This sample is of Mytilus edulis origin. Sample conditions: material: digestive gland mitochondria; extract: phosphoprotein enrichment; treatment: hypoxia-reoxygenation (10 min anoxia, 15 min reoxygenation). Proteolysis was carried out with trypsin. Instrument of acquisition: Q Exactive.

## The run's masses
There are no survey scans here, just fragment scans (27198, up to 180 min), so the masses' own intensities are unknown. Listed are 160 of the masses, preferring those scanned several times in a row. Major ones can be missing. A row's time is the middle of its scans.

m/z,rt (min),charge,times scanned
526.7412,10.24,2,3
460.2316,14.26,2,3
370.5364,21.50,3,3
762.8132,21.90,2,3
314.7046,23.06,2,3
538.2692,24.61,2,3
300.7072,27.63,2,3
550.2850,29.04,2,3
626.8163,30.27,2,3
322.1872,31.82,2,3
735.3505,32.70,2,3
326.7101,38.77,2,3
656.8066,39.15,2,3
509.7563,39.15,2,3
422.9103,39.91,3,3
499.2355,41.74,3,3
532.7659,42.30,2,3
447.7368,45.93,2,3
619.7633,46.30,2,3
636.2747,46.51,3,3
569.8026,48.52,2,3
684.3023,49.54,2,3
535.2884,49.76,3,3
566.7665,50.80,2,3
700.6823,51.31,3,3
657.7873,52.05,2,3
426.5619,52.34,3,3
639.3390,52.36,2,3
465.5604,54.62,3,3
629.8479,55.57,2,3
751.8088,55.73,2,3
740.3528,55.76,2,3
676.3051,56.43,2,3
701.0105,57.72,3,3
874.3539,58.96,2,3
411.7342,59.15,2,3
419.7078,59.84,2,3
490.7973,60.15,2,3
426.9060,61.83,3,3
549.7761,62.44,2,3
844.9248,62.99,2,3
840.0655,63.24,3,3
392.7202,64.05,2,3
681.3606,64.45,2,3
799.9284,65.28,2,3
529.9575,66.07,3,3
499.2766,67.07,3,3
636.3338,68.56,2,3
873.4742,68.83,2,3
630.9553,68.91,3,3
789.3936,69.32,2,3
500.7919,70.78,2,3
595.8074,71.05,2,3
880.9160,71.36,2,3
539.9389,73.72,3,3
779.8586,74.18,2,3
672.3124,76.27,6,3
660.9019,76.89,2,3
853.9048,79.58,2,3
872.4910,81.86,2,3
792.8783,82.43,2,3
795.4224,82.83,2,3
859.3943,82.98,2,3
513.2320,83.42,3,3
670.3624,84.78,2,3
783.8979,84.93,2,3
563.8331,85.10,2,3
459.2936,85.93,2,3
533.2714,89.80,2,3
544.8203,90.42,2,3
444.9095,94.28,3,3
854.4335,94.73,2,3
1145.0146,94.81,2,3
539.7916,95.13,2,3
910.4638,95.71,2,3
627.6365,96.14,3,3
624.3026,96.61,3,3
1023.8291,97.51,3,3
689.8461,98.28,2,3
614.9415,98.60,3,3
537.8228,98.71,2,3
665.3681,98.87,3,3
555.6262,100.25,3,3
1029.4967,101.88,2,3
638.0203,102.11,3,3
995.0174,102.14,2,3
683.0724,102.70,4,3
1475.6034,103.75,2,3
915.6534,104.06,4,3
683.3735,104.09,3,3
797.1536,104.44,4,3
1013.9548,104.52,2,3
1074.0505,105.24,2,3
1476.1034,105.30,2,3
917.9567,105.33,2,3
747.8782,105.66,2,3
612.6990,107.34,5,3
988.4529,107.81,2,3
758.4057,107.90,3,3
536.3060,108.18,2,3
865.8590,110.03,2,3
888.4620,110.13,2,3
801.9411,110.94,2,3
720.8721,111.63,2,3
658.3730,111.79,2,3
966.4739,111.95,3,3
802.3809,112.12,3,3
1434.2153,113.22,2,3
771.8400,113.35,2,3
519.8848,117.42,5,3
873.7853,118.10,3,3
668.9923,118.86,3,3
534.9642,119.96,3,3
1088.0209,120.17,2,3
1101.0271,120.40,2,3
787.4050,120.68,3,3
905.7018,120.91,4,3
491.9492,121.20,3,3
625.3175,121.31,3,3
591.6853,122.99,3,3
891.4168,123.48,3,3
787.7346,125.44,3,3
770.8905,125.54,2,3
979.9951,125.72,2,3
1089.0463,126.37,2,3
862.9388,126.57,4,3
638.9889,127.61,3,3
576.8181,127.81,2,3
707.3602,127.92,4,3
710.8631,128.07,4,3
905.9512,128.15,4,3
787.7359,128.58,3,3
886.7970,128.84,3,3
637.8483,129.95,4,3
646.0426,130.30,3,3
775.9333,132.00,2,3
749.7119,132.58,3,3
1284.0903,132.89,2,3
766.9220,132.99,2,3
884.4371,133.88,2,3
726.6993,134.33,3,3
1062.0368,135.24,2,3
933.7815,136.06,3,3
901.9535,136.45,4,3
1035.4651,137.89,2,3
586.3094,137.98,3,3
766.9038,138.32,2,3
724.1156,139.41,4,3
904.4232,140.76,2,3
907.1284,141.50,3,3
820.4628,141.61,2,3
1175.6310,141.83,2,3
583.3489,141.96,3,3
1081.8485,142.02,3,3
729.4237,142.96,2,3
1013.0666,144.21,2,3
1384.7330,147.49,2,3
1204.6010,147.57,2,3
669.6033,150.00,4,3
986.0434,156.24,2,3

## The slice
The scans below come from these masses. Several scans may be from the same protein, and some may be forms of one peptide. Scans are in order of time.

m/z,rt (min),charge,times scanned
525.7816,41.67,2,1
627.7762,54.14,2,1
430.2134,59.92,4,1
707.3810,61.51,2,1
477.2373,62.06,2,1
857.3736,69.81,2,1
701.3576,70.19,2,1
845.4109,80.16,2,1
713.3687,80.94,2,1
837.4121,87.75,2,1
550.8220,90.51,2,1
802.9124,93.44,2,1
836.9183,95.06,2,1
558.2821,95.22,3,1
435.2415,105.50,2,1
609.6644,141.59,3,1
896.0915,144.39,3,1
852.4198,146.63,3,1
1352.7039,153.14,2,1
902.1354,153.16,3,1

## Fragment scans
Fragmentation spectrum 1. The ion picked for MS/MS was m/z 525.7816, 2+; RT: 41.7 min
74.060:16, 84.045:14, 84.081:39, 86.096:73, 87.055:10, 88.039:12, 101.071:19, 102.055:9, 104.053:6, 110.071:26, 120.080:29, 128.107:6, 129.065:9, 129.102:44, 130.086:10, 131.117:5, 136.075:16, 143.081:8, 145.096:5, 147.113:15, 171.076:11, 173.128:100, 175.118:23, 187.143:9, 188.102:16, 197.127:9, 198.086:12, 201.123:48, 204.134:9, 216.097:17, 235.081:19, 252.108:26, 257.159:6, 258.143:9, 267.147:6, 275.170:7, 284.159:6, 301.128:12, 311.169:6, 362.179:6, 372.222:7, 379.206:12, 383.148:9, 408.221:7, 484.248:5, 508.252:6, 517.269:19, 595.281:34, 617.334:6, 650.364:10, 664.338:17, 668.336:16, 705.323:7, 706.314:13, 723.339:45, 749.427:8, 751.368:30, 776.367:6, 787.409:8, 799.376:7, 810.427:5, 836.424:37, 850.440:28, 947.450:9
Suggested sequence: TVVSFGGQQK
P(correct): 99%
Could also be: none
Peak labels: 147.113 y1; 275.170 y2; 517.269 y5; 664.338 y6; 751.368 y7; 850.440 y8; 201.123 b2; 129.102 y1-H2O; 130.086 y1-NH3; 257.159 y2-H2O; 258.143 y2-NH3; 74.060 a1; 173.128 a2; 84.045 Imm-Q-NH3; 84.081 Imm-K-NH3; 101.071 Imm-Q; 120.080 Imm-F

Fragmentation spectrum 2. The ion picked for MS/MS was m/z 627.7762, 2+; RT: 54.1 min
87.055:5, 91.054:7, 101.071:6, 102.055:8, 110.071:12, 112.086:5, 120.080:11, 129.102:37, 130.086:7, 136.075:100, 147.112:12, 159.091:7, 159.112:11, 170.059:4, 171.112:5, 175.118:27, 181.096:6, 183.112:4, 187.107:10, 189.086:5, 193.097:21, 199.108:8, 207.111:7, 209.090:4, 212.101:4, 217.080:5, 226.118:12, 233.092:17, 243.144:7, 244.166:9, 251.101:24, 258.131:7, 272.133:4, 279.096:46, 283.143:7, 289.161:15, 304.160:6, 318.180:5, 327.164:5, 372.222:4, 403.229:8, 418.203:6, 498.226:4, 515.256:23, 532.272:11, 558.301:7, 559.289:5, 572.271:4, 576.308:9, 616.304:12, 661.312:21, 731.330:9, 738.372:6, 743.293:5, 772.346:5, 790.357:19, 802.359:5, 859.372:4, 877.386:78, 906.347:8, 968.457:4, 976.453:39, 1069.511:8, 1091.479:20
Suggested sequence: YDVSEEEVER
P(correct): 99%
Could also be: none
Peak labels: 175.118 y1; 304.160 y2; 403.229 y3; 532.272 y4; 661.312 y5; 790.357 y6; 877.386 y7; 976.453 y8; 1091.479 y9; 279.096 b2; 772.346 y6-H2O; 859.372 y7-H2O; 251.101 a2; 159.112 int(VS-CO); 187.107 int(VS); 189.086 int(SE-CO); 217.080 int(SE); 102.055 Imm-E; 112.086 Imm-R-NH3; 136.075 Imm-Y

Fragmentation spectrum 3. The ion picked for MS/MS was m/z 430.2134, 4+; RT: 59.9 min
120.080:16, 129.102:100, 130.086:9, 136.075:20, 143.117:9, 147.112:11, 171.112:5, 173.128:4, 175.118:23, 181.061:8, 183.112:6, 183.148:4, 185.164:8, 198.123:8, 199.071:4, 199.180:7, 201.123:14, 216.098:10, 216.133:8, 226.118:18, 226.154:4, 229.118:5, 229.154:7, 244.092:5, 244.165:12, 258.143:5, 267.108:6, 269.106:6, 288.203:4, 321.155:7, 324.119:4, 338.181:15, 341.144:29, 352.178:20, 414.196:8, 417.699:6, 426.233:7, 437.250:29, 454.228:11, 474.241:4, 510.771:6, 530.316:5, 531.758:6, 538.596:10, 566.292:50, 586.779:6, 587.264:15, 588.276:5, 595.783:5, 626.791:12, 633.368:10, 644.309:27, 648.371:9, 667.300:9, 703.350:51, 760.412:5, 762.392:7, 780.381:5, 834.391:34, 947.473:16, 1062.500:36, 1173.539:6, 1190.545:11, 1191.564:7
Suggested sequence: SQSKPQDIMHEVYR
P(correct): 99%
Could also be: none
Peak labels: 175.118 y1; 338.181 y2; 437.250 y3; 566.292 y4; 703.350 y5; 352.178 y5^2; 834.391 y6; 417.699 y6^2; 947.473 y7; 474.241 y7^2; 1062.500 y8; 531.758 y8^2; 595.783 y9^2; 644.309 y10^2; 216.098 b2; 321.155 y2-NH3; 1173.539 y9-NH3; 586.779 y9-H2O^2; 587.264 y9-NH3^2; 199.071 b2-NH3; 414.196 b4-NH3; 198.123 int(PQ-CO); 201.123 int(DI-CO); 216.133 int(SK); 226.118 int(PQ); 226.154 int(KP); 229.118 int(DI); 244.092 int(QD); 267.108 int(HE); 269.106 int(MH); 341.144 int(PQD); 454.228 int(PQDI); 136.075 Imm-Y

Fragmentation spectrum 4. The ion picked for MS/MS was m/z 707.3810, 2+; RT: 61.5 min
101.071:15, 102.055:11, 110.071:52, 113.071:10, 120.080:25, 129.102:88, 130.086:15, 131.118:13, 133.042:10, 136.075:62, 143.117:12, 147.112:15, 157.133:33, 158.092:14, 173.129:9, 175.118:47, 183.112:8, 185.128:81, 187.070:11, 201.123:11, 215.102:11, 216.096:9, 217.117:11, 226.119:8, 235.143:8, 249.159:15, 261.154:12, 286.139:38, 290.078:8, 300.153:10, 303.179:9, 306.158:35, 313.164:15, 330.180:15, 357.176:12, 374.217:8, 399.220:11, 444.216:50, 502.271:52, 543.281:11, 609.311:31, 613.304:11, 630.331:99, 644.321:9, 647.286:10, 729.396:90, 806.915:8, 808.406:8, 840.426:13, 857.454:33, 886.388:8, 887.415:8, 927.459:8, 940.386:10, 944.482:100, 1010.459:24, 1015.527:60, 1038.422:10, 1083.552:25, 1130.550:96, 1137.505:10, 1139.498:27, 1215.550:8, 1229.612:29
Suggested sequence: LAVDASQVQGAAGAR
P(correct): 90%
Could also be: none
Peak labels: 175.118 y1; 303.179 y3; 374.217 y4; 502.271 y6; 630.331 y7; 729.396 y8; 857.454 y9; 944.482 y10; 1015.527 y11; 1130.550 y12; 1229.612 y13; 185.128 b2; 399.220 b4; 158.092 y1-NH3; 613.304 y7-NH3; 840.426 y9-NH3; 927.459 y10-NH3; 157.133 a2; 187.070 int(DA); 215.102 int(VD); 216.096 int(SQ); 286.139 int(AVD); 357.176 int(AVDA); 101.071 Imm-Q

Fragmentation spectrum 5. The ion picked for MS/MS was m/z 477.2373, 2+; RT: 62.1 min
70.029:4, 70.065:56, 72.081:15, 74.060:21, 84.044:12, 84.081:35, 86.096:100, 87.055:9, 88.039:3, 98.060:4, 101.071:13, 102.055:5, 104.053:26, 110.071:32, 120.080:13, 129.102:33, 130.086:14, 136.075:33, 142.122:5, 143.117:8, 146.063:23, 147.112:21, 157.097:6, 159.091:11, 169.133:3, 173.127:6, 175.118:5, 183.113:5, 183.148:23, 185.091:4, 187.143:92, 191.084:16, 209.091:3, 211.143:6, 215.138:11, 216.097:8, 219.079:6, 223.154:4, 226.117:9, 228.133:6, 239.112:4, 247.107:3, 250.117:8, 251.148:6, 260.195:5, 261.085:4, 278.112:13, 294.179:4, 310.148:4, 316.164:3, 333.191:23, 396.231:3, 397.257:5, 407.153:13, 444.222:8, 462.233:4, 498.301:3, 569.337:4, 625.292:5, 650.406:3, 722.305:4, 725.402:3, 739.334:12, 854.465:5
Suggested sequence: TLNYEWK
P(correct): 99%
Could also be: none
Peak labels: 147.112 y1; 333.191 y2; 462.233 y3; 625.292 y4; 739.334 y5; 215.138 b2; 129.102 y1-H2O; 130.086 y1-NH3; 316.164 y2-NH3; 444.222 y3-H2O; 722.305 y5-NH3; 74.060 a1; 187.143 a2; 228.133 int(LN); 250.117 int(NY-CO); 278.112 int(NY); 407.153 int(NYE); 84.044 Imm-E-H2O; 84.081 Imm-K-NH3; 86.096 Imm-L/I; 87.055 Imm-N; 102.055 Imm-E; 136.075 Imm-Y; 159.091 Imm-W

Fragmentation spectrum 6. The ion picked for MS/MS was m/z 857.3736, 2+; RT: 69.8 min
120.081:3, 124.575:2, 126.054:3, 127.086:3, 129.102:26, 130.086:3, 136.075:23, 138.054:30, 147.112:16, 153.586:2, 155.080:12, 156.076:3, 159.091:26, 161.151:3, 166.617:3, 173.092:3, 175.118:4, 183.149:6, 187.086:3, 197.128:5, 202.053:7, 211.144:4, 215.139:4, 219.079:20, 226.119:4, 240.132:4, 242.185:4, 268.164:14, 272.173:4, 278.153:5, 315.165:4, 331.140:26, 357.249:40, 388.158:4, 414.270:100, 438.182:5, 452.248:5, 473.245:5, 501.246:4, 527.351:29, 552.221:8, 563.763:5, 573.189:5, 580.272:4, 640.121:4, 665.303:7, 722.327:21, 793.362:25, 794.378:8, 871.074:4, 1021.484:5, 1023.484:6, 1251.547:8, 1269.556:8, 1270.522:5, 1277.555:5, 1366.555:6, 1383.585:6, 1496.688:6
Suggested sequence: AM(ox)LNSC(cam)EVAGLNC(cam)MK
P(correct): 99%
Could also be: none
Peak labels: 147.112 y1; 278.153 y2; 438.182 y3; 552.221 y4; 665.303 y5; 722.327 y6; 793.362 y7; 1021.484 y9; 219.079 b2; 129.102 y1-H2O; 130.086 y1-NH3; 155.080 b2-CH4SO; 268.164 b3-CH4SO

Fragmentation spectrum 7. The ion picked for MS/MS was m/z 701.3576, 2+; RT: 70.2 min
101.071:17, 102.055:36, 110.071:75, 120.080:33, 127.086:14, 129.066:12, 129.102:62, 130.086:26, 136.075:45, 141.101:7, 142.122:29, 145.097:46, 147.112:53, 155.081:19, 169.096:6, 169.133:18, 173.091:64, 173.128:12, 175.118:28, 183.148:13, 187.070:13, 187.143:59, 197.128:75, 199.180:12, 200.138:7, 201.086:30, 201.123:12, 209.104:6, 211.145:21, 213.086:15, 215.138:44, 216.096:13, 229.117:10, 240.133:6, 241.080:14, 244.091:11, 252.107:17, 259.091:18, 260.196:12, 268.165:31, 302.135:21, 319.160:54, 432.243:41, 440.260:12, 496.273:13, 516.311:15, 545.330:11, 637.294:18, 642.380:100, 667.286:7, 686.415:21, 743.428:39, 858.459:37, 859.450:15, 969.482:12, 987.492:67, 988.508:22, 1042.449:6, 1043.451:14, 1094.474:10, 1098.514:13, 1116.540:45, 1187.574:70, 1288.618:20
Suggested sequence: ITAEEDTPLIGDK
P(correct): 99%
Could also be: none
Peak labels: 147.112 y1; 319.160 y3; 432.243 y4; 545.330 y5; 642.380 y6; 743.428 y7; 858.459 y8; 987.492 y9; 1116.540 y10; 1187.574 y11; 1288.618 y12; 215.138 b2; 129.102 y1-H2O; 130.086 y1-NH3; 302.135 y3-NH3; 969.482 y9-H2O; 197.128 b2-H2O; 268.165 b3-H2O; 187.143 a2; 145.097 int(TA-CO); 155.081 int(TA-H2O); 173.091 int(TA); 183.148 int(PL-CO); 201.086 int(AE); 211.145 int(PL); 241.080 int(EE-H2O); 259.091 int(EE); 496.273 int(PLIGD); 102.055 Imm-E

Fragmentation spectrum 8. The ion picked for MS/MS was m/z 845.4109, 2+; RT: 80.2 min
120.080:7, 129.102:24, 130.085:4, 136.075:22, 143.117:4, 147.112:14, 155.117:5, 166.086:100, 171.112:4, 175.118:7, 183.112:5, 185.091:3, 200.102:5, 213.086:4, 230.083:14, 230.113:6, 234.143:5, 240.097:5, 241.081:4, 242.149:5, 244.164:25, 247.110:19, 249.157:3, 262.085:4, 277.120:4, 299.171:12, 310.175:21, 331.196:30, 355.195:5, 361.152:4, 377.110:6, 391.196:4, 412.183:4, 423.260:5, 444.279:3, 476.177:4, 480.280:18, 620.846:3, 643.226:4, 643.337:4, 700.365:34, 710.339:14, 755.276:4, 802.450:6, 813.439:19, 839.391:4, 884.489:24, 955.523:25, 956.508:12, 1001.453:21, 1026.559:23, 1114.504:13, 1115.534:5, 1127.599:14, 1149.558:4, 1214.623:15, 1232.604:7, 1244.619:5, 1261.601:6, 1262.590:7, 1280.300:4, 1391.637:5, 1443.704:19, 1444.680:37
Suggested sequence: VM(ox)NDSTAAALGYGIYK
P(correct): 99%
Could also be: none
Peak labels: 147.112 y1; 310.175 y2; 423.260 y3; 480.280 y4; 643.337 y5; 700.365 y6; 813.439 y7; 884.489 y8; 955.523 y9; 1026.559 y10; 1127.599 y11; 1214.623 y12; 1443.704 y14; 247.110 b2; 361.152 b3; 476.177 b4; 129.102 y1-H2O; 130.085 y1-NH3; 183.112 b2-CH4SO; 412.183 b4-CH4SO; 242.149 int(ALG); 377.110 int(M(ox)ND); 391.196 int(LGYG); 136.075 Imm-Y

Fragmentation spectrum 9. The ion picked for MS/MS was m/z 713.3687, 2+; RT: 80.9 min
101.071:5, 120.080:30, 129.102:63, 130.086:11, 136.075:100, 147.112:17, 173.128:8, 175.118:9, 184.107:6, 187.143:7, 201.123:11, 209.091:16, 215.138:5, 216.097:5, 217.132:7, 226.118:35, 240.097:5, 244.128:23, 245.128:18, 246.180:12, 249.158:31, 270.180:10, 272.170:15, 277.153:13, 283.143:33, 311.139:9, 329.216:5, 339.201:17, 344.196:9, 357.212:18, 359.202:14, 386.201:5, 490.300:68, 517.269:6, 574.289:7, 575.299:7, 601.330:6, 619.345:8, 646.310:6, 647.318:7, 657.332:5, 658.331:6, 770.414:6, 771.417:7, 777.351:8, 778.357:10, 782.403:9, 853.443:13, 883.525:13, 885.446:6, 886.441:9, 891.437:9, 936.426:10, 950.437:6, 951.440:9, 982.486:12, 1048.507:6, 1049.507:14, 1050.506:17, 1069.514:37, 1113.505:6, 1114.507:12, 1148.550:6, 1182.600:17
Suggested sequence: DKLSEAYEPFVK
P(correct): 99%
Could also be: none
Peak labels: 147.112 y1; 246.180 y2; 490.300 y4; 619.345 y5; 782.403 y6; 853.443 y7; 982.486 y8; 1069.514 y9; 1182.600 y10; 244.128 b2; 357.212 b3; 936.426 b8; 129.102 y1-H2O; 130.086 y1-NH3; 601.330 y5-H2O; 226.118 b2-H2O; 339.201 b3-H2O; 329.216 a3; 173.128 int(LS-CO); 201.123 int(LS); 217.132 int(PF-CO); 245.128 int(PF); 344.196 int(PFV); 120.080 Imm-F; 136.075 Imm-Y

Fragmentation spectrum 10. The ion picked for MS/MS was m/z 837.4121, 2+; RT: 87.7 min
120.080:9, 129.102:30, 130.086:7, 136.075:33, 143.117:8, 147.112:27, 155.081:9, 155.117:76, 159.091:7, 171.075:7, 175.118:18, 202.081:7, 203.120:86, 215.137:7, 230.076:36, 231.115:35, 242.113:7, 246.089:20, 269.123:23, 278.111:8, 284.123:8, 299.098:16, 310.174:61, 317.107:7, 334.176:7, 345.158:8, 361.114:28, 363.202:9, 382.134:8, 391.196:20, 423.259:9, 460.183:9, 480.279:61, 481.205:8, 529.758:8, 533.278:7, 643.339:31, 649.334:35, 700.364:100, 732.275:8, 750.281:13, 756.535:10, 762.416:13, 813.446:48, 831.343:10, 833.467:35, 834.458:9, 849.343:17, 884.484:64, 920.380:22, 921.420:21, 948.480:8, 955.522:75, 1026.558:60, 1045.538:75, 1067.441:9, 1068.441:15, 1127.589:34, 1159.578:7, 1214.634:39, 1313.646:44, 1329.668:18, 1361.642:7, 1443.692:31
Against scan 8, the neutral mass is about 16.00 Da lighter. The peaks in common include scan 8's y5, y6, y7, y8, y9, y10, y12 and y14. Moved by the same mass: scan 8's b2 to 231.115, b3 to 345.158, b4 to 460.183.
Suggested sequence: VMNDSTAAALGYGIYK
P(correct): 99%
Could also be: none
Peak labels: 147.112 y1; 310.174 y2; 423.259 y3; 480.279 y4; 643.339 y5; 700.364 y6; 813.446 y7; 884.484 y8; 955.522 y9; 1026.558 y10; 1214.634 y12; 1329.668 y13; 1443.692 y14; 231.115 b2; 345.158 b3; 460.183 b4; 129.102 y1-H2O; 130.086 y1-NH3; 203.120 a2; 202.081 int(ND-CO); 230.076 int(ND); 246.089 int(MN); 278.111 int(GYG); 299.098 int(NDS-H2O); 317.107 int(NDS); 334.176 int(LGY); 361.114 int(MND); 391.196 int(LGYG); 136.075 Imm-Y

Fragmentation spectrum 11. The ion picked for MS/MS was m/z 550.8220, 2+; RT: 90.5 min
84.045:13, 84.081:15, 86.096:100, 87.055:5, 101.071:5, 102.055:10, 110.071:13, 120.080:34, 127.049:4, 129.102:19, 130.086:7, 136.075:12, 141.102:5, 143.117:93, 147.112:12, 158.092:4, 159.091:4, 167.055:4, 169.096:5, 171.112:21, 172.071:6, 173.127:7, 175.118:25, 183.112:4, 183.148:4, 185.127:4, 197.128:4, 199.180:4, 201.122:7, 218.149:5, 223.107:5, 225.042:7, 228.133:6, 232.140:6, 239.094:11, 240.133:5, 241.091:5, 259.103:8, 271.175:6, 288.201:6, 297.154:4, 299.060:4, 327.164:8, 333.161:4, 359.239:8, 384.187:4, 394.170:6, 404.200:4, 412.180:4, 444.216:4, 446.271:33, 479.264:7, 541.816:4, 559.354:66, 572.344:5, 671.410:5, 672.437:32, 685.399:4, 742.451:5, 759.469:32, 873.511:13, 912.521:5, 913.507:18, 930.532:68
Suggested sequence: GIGNSILSAIR
P(correct): 99%
Could also be: none
Peak labels: 175.118 y1; 288.201 y2; 359.239 y3; 446.271 y4; 559.354 y5; 672.437 y6; 759.469 y7; 873.511 y8; 930.532 y9; 171.112 b2; 228.133 b3; 158.092 y1-NH3; 271.175 y2-NH3; 912.521 y9-H2O; 913.507 y9-NH3; 412.180 b5-NH3; 143.117 a2; 541.816 prec-H2O^2; 172.071 int(GN); 173.127 int(SI-CO); 183.112 int(SI-H2O); 185.127 int(AI); 201.122 int(SI); 241.091 int(GNS-H2O); 259.103 int(GNS); 86.096 Imm-L/I; 87.055 Imm-N

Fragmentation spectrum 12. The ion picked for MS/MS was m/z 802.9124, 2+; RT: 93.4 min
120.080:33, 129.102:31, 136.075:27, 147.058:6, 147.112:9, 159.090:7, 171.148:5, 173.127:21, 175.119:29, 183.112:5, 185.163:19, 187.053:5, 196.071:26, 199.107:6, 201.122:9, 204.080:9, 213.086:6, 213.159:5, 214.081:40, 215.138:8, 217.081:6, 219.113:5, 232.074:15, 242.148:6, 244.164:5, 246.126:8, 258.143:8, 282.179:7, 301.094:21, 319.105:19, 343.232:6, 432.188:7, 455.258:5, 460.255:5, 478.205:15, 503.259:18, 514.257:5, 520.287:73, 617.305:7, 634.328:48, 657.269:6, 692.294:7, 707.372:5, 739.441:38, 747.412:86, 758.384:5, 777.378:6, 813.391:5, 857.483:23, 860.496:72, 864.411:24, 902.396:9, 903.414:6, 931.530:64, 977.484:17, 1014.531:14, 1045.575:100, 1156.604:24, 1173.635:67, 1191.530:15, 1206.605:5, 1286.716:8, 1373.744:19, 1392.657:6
Suggested sequence: GC(pam)SLQNAILNPTFR
P(correct): 75%
Could also be: none
Peak labels: 175.119 y1; 520.287 y4; 634.328 y5; 747.412 y6; 860.496 y7; 931.530 y8; 1045.575 y9; 1173.635 y10; 1286.716 y11; 1373.744 y12; 232.074 b2; 319.105 b3; 432.188 b4; 503.259 y4-NH3; 617.305 y5-NH3; 1156.604 y10-NH3; 301.094 b3-H2O; 657.269 b6-NH3; 204.080 a2; 173.127 int(SL-CO); 183.112 int(SL-H2O); 199.107 int(PT); 201.122 int(SL); 242.148 int(LQ); 120.080 Imm-F

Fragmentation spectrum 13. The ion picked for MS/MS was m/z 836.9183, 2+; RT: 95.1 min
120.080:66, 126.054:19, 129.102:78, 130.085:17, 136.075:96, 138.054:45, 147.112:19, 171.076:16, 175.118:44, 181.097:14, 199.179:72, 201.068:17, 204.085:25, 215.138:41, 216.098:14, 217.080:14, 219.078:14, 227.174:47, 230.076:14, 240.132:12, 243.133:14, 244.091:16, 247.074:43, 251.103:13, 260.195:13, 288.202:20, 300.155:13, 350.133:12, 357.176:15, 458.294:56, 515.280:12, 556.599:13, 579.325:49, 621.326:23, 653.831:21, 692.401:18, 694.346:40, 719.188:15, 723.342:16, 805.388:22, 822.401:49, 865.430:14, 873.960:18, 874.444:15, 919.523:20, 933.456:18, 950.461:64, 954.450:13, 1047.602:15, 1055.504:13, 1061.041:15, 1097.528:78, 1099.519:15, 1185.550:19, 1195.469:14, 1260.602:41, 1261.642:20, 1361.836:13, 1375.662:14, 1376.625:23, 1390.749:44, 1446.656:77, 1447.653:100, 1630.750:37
Suggested sequence: ILADYFQQDFKER
P(correct): 99%
Could also be: none
Peak labels: 175.118 y1; 579.325 y4; 694.346 y5; 822.401 y6; 950.461 y7; 1097.528 y8; 1260.602 y9; 1446.656 y11; 227.174 b2; 805.388 y6-NH3; 199.179 a2; 216.098 int(QD-CO); 244.091 int(QD); 300.155 int(LAD); 350.133 int(ADY); 120.080 Imm-F; 136.075 Imm-Y; 1447.653 y11 13C

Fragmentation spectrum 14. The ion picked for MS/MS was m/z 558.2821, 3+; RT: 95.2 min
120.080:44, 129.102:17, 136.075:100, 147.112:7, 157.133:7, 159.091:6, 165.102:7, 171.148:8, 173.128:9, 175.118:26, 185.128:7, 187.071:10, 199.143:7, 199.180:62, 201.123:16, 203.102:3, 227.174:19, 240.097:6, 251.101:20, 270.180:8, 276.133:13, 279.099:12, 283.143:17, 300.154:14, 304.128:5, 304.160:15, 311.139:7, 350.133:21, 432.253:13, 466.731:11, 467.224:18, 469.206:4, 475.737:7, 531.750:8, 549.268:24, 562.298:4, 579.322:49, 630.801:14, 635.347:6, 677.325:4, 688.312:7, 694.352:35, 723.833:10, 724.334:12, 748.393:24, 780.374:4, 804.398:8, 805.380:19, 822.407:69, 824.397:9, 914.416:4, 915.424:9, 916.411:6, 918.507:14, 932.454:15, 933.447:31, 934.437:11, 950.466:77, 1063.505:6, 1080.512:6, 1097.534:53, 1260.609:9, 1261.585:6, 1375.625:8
Same neutral mass as scan 13, at another charge and at about the same time. Recurring here: that scan's b2, y1, y4, y5, y6, y7 and y8.
Suggested sequence: ILADYFQQDFKER
P(correct): 99%
Could also be: none
Peak labels: 175.118 y1; 304.160 y2; 432.253 y3; 579.322 y4; 694.352 y5; 822.407 y6; 950.466 y7; 475.737 y7^2; 1097.534 y8; 549.268 y8^2; 630.801 y9^2; 1375.625 y10; 688.312 y10^2; 723.833 y11^2; 780.374 y12^2; 227.174 b2; 562.298 y4-NH3; 677.325 y5-NH3; 804.398 y6-H2O; 805.380 y6-NH3; 932.454 y7-H2O; 933.447 y7-NH3; 466.731 y7-H2O^2; 467.224 y7-NH3^2; 1080.512 y8-NH3; 199.180 a2; 157.133 int(LA-CO); 185.128 int(LA); 187.071 int(AD); 251.101 int(DY-CO); 276.133 int(FQ); 279.099 int(DY); 283.143 int(YF-CO); 300.154 int(LAD); 311.139 int(YF); 350.133 int(ADY); 120.080 Imm-F; 136.075 Imm-Y; 724.334 y11^2 13C

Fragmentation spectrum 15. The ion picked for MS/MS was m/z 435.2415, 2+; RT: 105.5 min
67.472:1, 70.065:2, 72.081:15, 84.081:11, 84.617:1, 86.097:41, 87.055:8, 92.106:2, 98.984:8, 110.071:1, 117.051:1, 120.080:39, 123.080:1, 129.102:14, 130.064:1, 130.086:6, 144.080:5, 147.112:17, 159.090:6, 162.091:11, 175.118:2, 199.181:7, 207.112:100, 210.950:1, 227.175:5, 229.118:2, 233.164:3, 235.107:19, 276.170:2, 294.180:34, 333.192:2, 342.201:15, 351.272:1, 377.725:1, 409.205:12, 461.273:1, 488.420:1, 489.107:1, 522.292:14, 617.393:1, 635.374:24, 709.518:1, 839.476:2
Suggested sequence: SFLLDFK
P(correct): 99%
Could also be: none
Peak labels: 147.112 y1; 294.180 y2; 409.205 y3; 522.292 y4; 635.374 y5; 235.107 b2; 461.273 b4; 129.102 y1-H2O; 130.086 y1-NH3; 276.170 y2-H2O; 207.112 a2; 199.181 int(LL-CO); 227.175 int(LL); 229.118 int(LD); 342.201 int(LLD); 84.081 Imm-K-NH3; 86.097 Imm-L/I; 120.080 Imm-F

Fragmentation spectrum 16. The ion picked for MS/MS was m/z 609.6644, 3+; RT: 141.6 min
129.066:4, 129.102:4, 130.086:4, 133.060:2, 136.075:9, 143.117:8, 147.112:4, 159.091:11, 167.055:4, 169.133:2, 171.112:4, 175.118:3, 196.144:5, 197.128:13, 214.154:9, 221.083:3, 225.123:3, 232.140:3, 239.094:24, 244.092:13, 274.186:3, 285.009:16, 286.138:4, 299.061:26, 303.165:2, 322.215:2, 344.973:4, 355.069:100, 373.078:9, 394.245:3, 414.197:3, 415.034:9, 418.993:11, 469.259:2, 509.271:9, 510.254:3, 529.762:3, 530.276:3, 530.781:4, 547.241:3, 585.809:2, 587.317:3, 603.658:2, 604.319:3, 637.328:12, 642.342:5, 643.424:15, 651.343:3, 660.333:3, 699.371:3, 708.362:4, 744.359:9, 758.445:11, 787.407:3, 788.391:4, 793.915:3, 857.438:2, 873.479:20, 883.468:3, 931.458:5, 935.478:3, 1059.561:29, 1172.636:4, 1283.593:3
Suggested sequence: QIGLDQIWDDLRGGIK
P(correct): 90%
Could also be: none
Peak labels: 147.112 y1; 643.424 y6; 322.215 y6^2; 758.445 y7; 873.479 y8; 1059.561 y9; 530.276 y9^2; 1172.636 y10; 708.362 y12^2; 129.102 y1-H2O; 130.086 y1-NH3; 642.342 y11-NH3^2; 699.371 y12-H2O^2; 225.123 b2-NH3; 394.245 b4-H2O; 509.271 b5-H2O; 510.254 b5-NH3; 637.328 b6-H2O; 214.154 a2; 603.658 prec-H2O^3; 286.138 int(GLD); 414.197 int(GLDQ); 159.091 Imm-W; 530.781 y9^2 13C

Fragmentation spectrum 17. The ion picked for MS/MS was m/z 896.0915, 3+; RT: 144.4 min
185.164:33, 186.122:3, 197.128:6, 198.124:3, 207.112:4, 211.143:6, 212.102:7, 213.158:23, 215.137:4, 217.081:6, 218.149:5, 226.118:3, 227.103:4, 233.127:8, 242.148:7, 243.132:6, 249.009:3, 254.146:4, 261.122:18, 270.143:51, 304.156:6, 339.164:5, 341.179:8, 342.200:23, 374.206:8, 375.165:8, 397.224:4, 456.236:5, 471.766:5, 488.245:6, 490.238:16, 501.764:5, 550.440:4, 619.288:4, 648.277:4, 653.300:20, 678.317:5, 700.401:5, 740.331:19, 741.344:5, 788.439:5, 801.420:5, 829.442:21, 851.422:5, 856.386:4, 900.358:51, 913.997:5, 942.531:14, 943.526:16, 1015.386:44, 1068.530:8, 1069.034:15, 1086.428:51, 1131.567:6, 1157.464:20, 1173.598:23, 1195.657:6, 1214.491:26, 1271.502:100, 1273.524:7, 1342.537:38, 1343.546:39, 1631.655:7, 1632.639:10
Suggested sequence: VIEINPYLLGTMAGGAADC(cam)SYWER
P(correct): 99%
Could also be: none
Peak labels: 304.156 y2; 490.238 y3; 653.300 y4; 740.331 y5; 900.358 y6; 1015.386 y7; 1086.428 y8; 1157.464 y9; 1214.491 y10; 1271.502 y11; 1342.537 y12; 1631.655 y15; 213.158 b2; 342.200 b3; 829.442 b7; 942.531 b8; 1195.657 b11-H2O; 185.164 a2; 212.102 int(NP); 215.137 int(IE-CO); 233.127 int(PY-CO); 243.132 int(IE); 261.122 int(PY); 374.206 int(PYL); 375.165 int(NPY); 488.245 int(INPY); 943.526 b8 13C; 1343.546 y12 13C

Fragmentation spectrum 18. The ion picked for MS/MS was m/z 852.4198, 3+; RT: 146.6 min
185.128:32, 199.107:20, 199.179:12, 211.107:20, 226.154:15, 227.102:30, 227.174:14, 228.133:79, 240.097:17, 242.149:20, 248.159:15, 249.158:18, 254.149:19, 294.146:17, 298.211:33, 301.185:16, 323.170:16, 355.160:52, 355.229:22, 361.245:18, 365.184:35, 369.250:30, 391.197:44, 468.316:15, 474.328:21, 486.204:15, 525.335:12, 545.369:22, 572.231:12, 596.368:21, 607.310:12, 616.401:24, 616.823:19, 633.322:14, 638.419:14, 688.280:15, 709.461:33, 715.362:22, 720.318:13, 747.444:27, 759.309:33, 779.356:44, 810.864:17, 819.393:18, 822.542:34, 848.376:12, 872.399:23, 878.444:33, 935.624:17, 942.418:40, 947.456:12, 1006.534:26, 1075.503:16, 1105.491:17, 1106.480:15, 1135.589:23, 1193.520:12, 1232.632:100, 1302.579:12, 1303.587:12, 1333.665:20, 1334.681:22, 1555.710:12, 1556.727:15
Suggested sequence: VQYLEGEQQFTPEQMMAALLTK
P(correct): 99%
Could also be: none
Peak labels: 248.159 y2; 361.245 y3; 474.328 y4; 545.369 y5; 616.401 y6; 747.444 y7; 1006.534 y9; 1135.589 y10; 1232.632 y11; 616.823 y11^2; 1333.665 y12; 228.133 b2; 391.197 b3; 633.322 b5; 819.393 b7; 947.456 b8; 1075.503 b9; 211.107 b2-NH3; 298.211 int(ALL); 355.160 int(PEQ); 369.250 int(AALL); 486.204 int(PEQM); 688.280 int(PEQMMA)

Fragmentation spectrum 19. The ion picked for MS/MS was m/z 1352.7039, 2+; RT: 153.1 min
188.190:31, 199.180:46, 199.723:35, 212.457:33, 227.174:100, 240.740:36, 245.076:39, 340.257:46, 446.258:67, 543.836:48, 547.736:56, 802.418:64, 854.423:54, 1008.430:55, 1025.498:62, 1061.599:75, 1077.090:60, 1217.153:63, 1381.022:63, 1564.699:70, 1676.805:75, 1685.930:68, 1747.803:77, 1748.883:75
Suggested sequence: ILLLDEATSALDTESESIVQEALDK at M+1
P(correct): 60%
Could also be: none
Peak labels: 446.258 y4; 802.418 y7; 1676.805 y15; 227.174 b2; 340.257 b3; 199.180 a2

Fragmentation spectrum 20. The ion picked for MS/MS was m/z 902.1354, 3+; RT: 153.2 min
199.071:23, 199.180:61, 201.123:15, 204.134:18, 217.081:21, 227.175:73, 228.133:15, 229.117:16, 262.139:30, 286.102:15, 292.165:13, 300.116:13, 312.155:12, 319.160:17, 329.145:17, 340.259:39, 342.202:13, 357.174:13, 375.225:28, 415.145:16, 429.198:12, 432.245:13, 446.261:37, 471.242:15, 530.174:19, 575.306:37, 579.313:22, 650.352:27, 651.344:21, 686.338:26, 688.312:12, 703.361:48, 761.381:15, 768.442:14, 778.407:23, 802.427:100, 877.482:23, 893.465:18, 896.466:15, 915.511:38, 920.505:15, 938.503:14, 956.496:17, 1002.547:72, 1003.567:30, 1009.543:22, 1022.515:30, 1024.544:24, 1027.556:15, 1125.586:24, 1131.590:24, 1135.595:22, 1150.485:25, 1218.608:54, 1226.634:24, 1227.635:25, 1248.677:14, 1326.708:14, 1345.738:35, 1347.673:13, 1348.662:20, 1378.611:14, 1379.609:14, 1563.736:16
Suggested sequence: ILLLDEATSALDTESESIVQEALDK at M+1
P(correct): 99%
Could also be: none
Peak labels: 262.139 y2; 375.225 y3; 446.261 y4; 575.306 y5; 703.361 y6; 802.427 y7; 915.511 y8; 1002.547 y9; 1131.590 y10; 1218.608 y11; 1347.673 y12; 1563.736 y14; 227.175 b2; 340.259 b3; 768.442 b7; 1027.556 b10; 686.338 y6-NH3; 938.503 b9-H2O; 1009.543 b10-H2O; 199.180 a2; 199.071 int(DT-H2O); 201.123 int(SI); 217.081 int(DT); 228.133 int(VQ); 229.117 int(LD); 329.145 int(QEA); 342.202 int(LLD); 357.174 int(VQE); 429.198 int(LDEA); 471.242 int(LLDE)

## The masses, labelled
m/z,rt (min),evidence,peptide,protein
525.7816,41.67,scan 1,TVVSFGGQQK,ABCB1 (A0A8S3TG91)
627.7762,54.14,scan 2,YDVSEEEVER,non-specific serine/threonine protein kinase (A0A8S3UD62)
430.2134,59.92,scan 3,SQSKPQDIMHEVYR,non-specific serine/threonine protein kinase (A0A8S3UD62)
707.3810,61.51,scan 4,LAVDASQVQGAAGAR,ABCB1 (A0A8S3TG91)
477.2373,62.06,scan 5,TLNYEWK,non-specific serine/threonine protein kinase (A0A8S3UD62)
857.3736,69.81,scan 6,AM(ox)LNSC(cam)EVAGLNC(cam)MK,HSPA4 (A0A8S3UTD7)
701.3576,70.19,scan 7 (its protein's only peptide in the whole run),ITAEEDTPLIGDK,Nose resistant-to-fluoxetine protein N-terminal domain-containing protein (A0A8S3R7Z8) (rests on one peptide)
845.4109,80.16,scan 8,VM(ox)NDSTAAALGYGIYK,HSPA4 (A0A8S3UTD7)
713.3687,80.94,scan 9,DKLSEAYEPFVK,HSPA4 (A0A8S3UTD7)
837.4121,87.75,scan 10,VMNDSTAAALGYGIYK,HSPA4 (A0A8S3UTD7)
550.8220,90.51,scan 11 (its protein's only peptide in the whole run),GIGNSILSAIR,Endonuclease/exonuclease/phosphatase family domain-containing protein 1 (A0A8S3QGN7) (rests on one peptide)
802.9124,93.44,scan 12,GC(pam)SLQNAILNPTFR (uncertain),"HSPA4 (A0A8S3UTD7), if the peptide is right"
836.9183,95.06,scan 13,ILADYFQQDFKER,HSPA4 (A0A8S3UTD7)
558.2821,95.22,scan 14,ILADYFQQDFKER,HSPA4 (A0A8S3UTD7)
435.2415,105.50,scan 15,SFLLDFK,non-specific serine/threonine protein kinase (A0A8S3UD62)
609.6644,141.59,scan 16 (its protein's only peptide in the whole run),QIGLDQIWDDLRGGIK,Cullin-1 (A0A8S3SWJ6) (rests on one peptide)
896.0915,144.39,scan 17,VIEINPYLLGTMAGGAADC(cam)SYWER,Proteasome subunit beta (A0A8S3RX24)
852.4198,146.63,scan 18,VQYLEGEQQFTPEQMMAALLTK,HSPA4 (A0A8S3UTD7)
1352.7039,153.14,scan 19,ILLLDEATSALDTESESIVQEALDK at M+1 (uncertain),"ABCB1 (A0A8S3TG91), if the peptide is right"
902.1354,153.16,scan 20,ILLLDEATSALDTESESIVQEALDK at M+1,ABCB1 (A0A8S3TG91)

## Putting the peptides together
- Scans 1, 4 and 20: 3 peptides of ABCB1 (MEDL_43355, A0A8S3TG91). These scans cover residues 341-350, 631-655 and 902-916 of its 1361 residues. Scan 19 may belong here too.
- Scans 2, 3, 5 and 15: 4 peptides of non-specific serine/threonine protein kinase (MEDL_55897, A0A8S3UD62). These scans cover residues 301-310, 420-433, 437-443 and 476-482 of its 605 residues.
- Scans 6, 8, 9, 10, 13, 14 and 18: 5 peptides of HSPA4 (MEDL_61078, A0A8S3UTD7). These scans cover residues 118-139, 170-200, 242-254 and 641-652 of its 712 residues. Scan 12 may belong here too.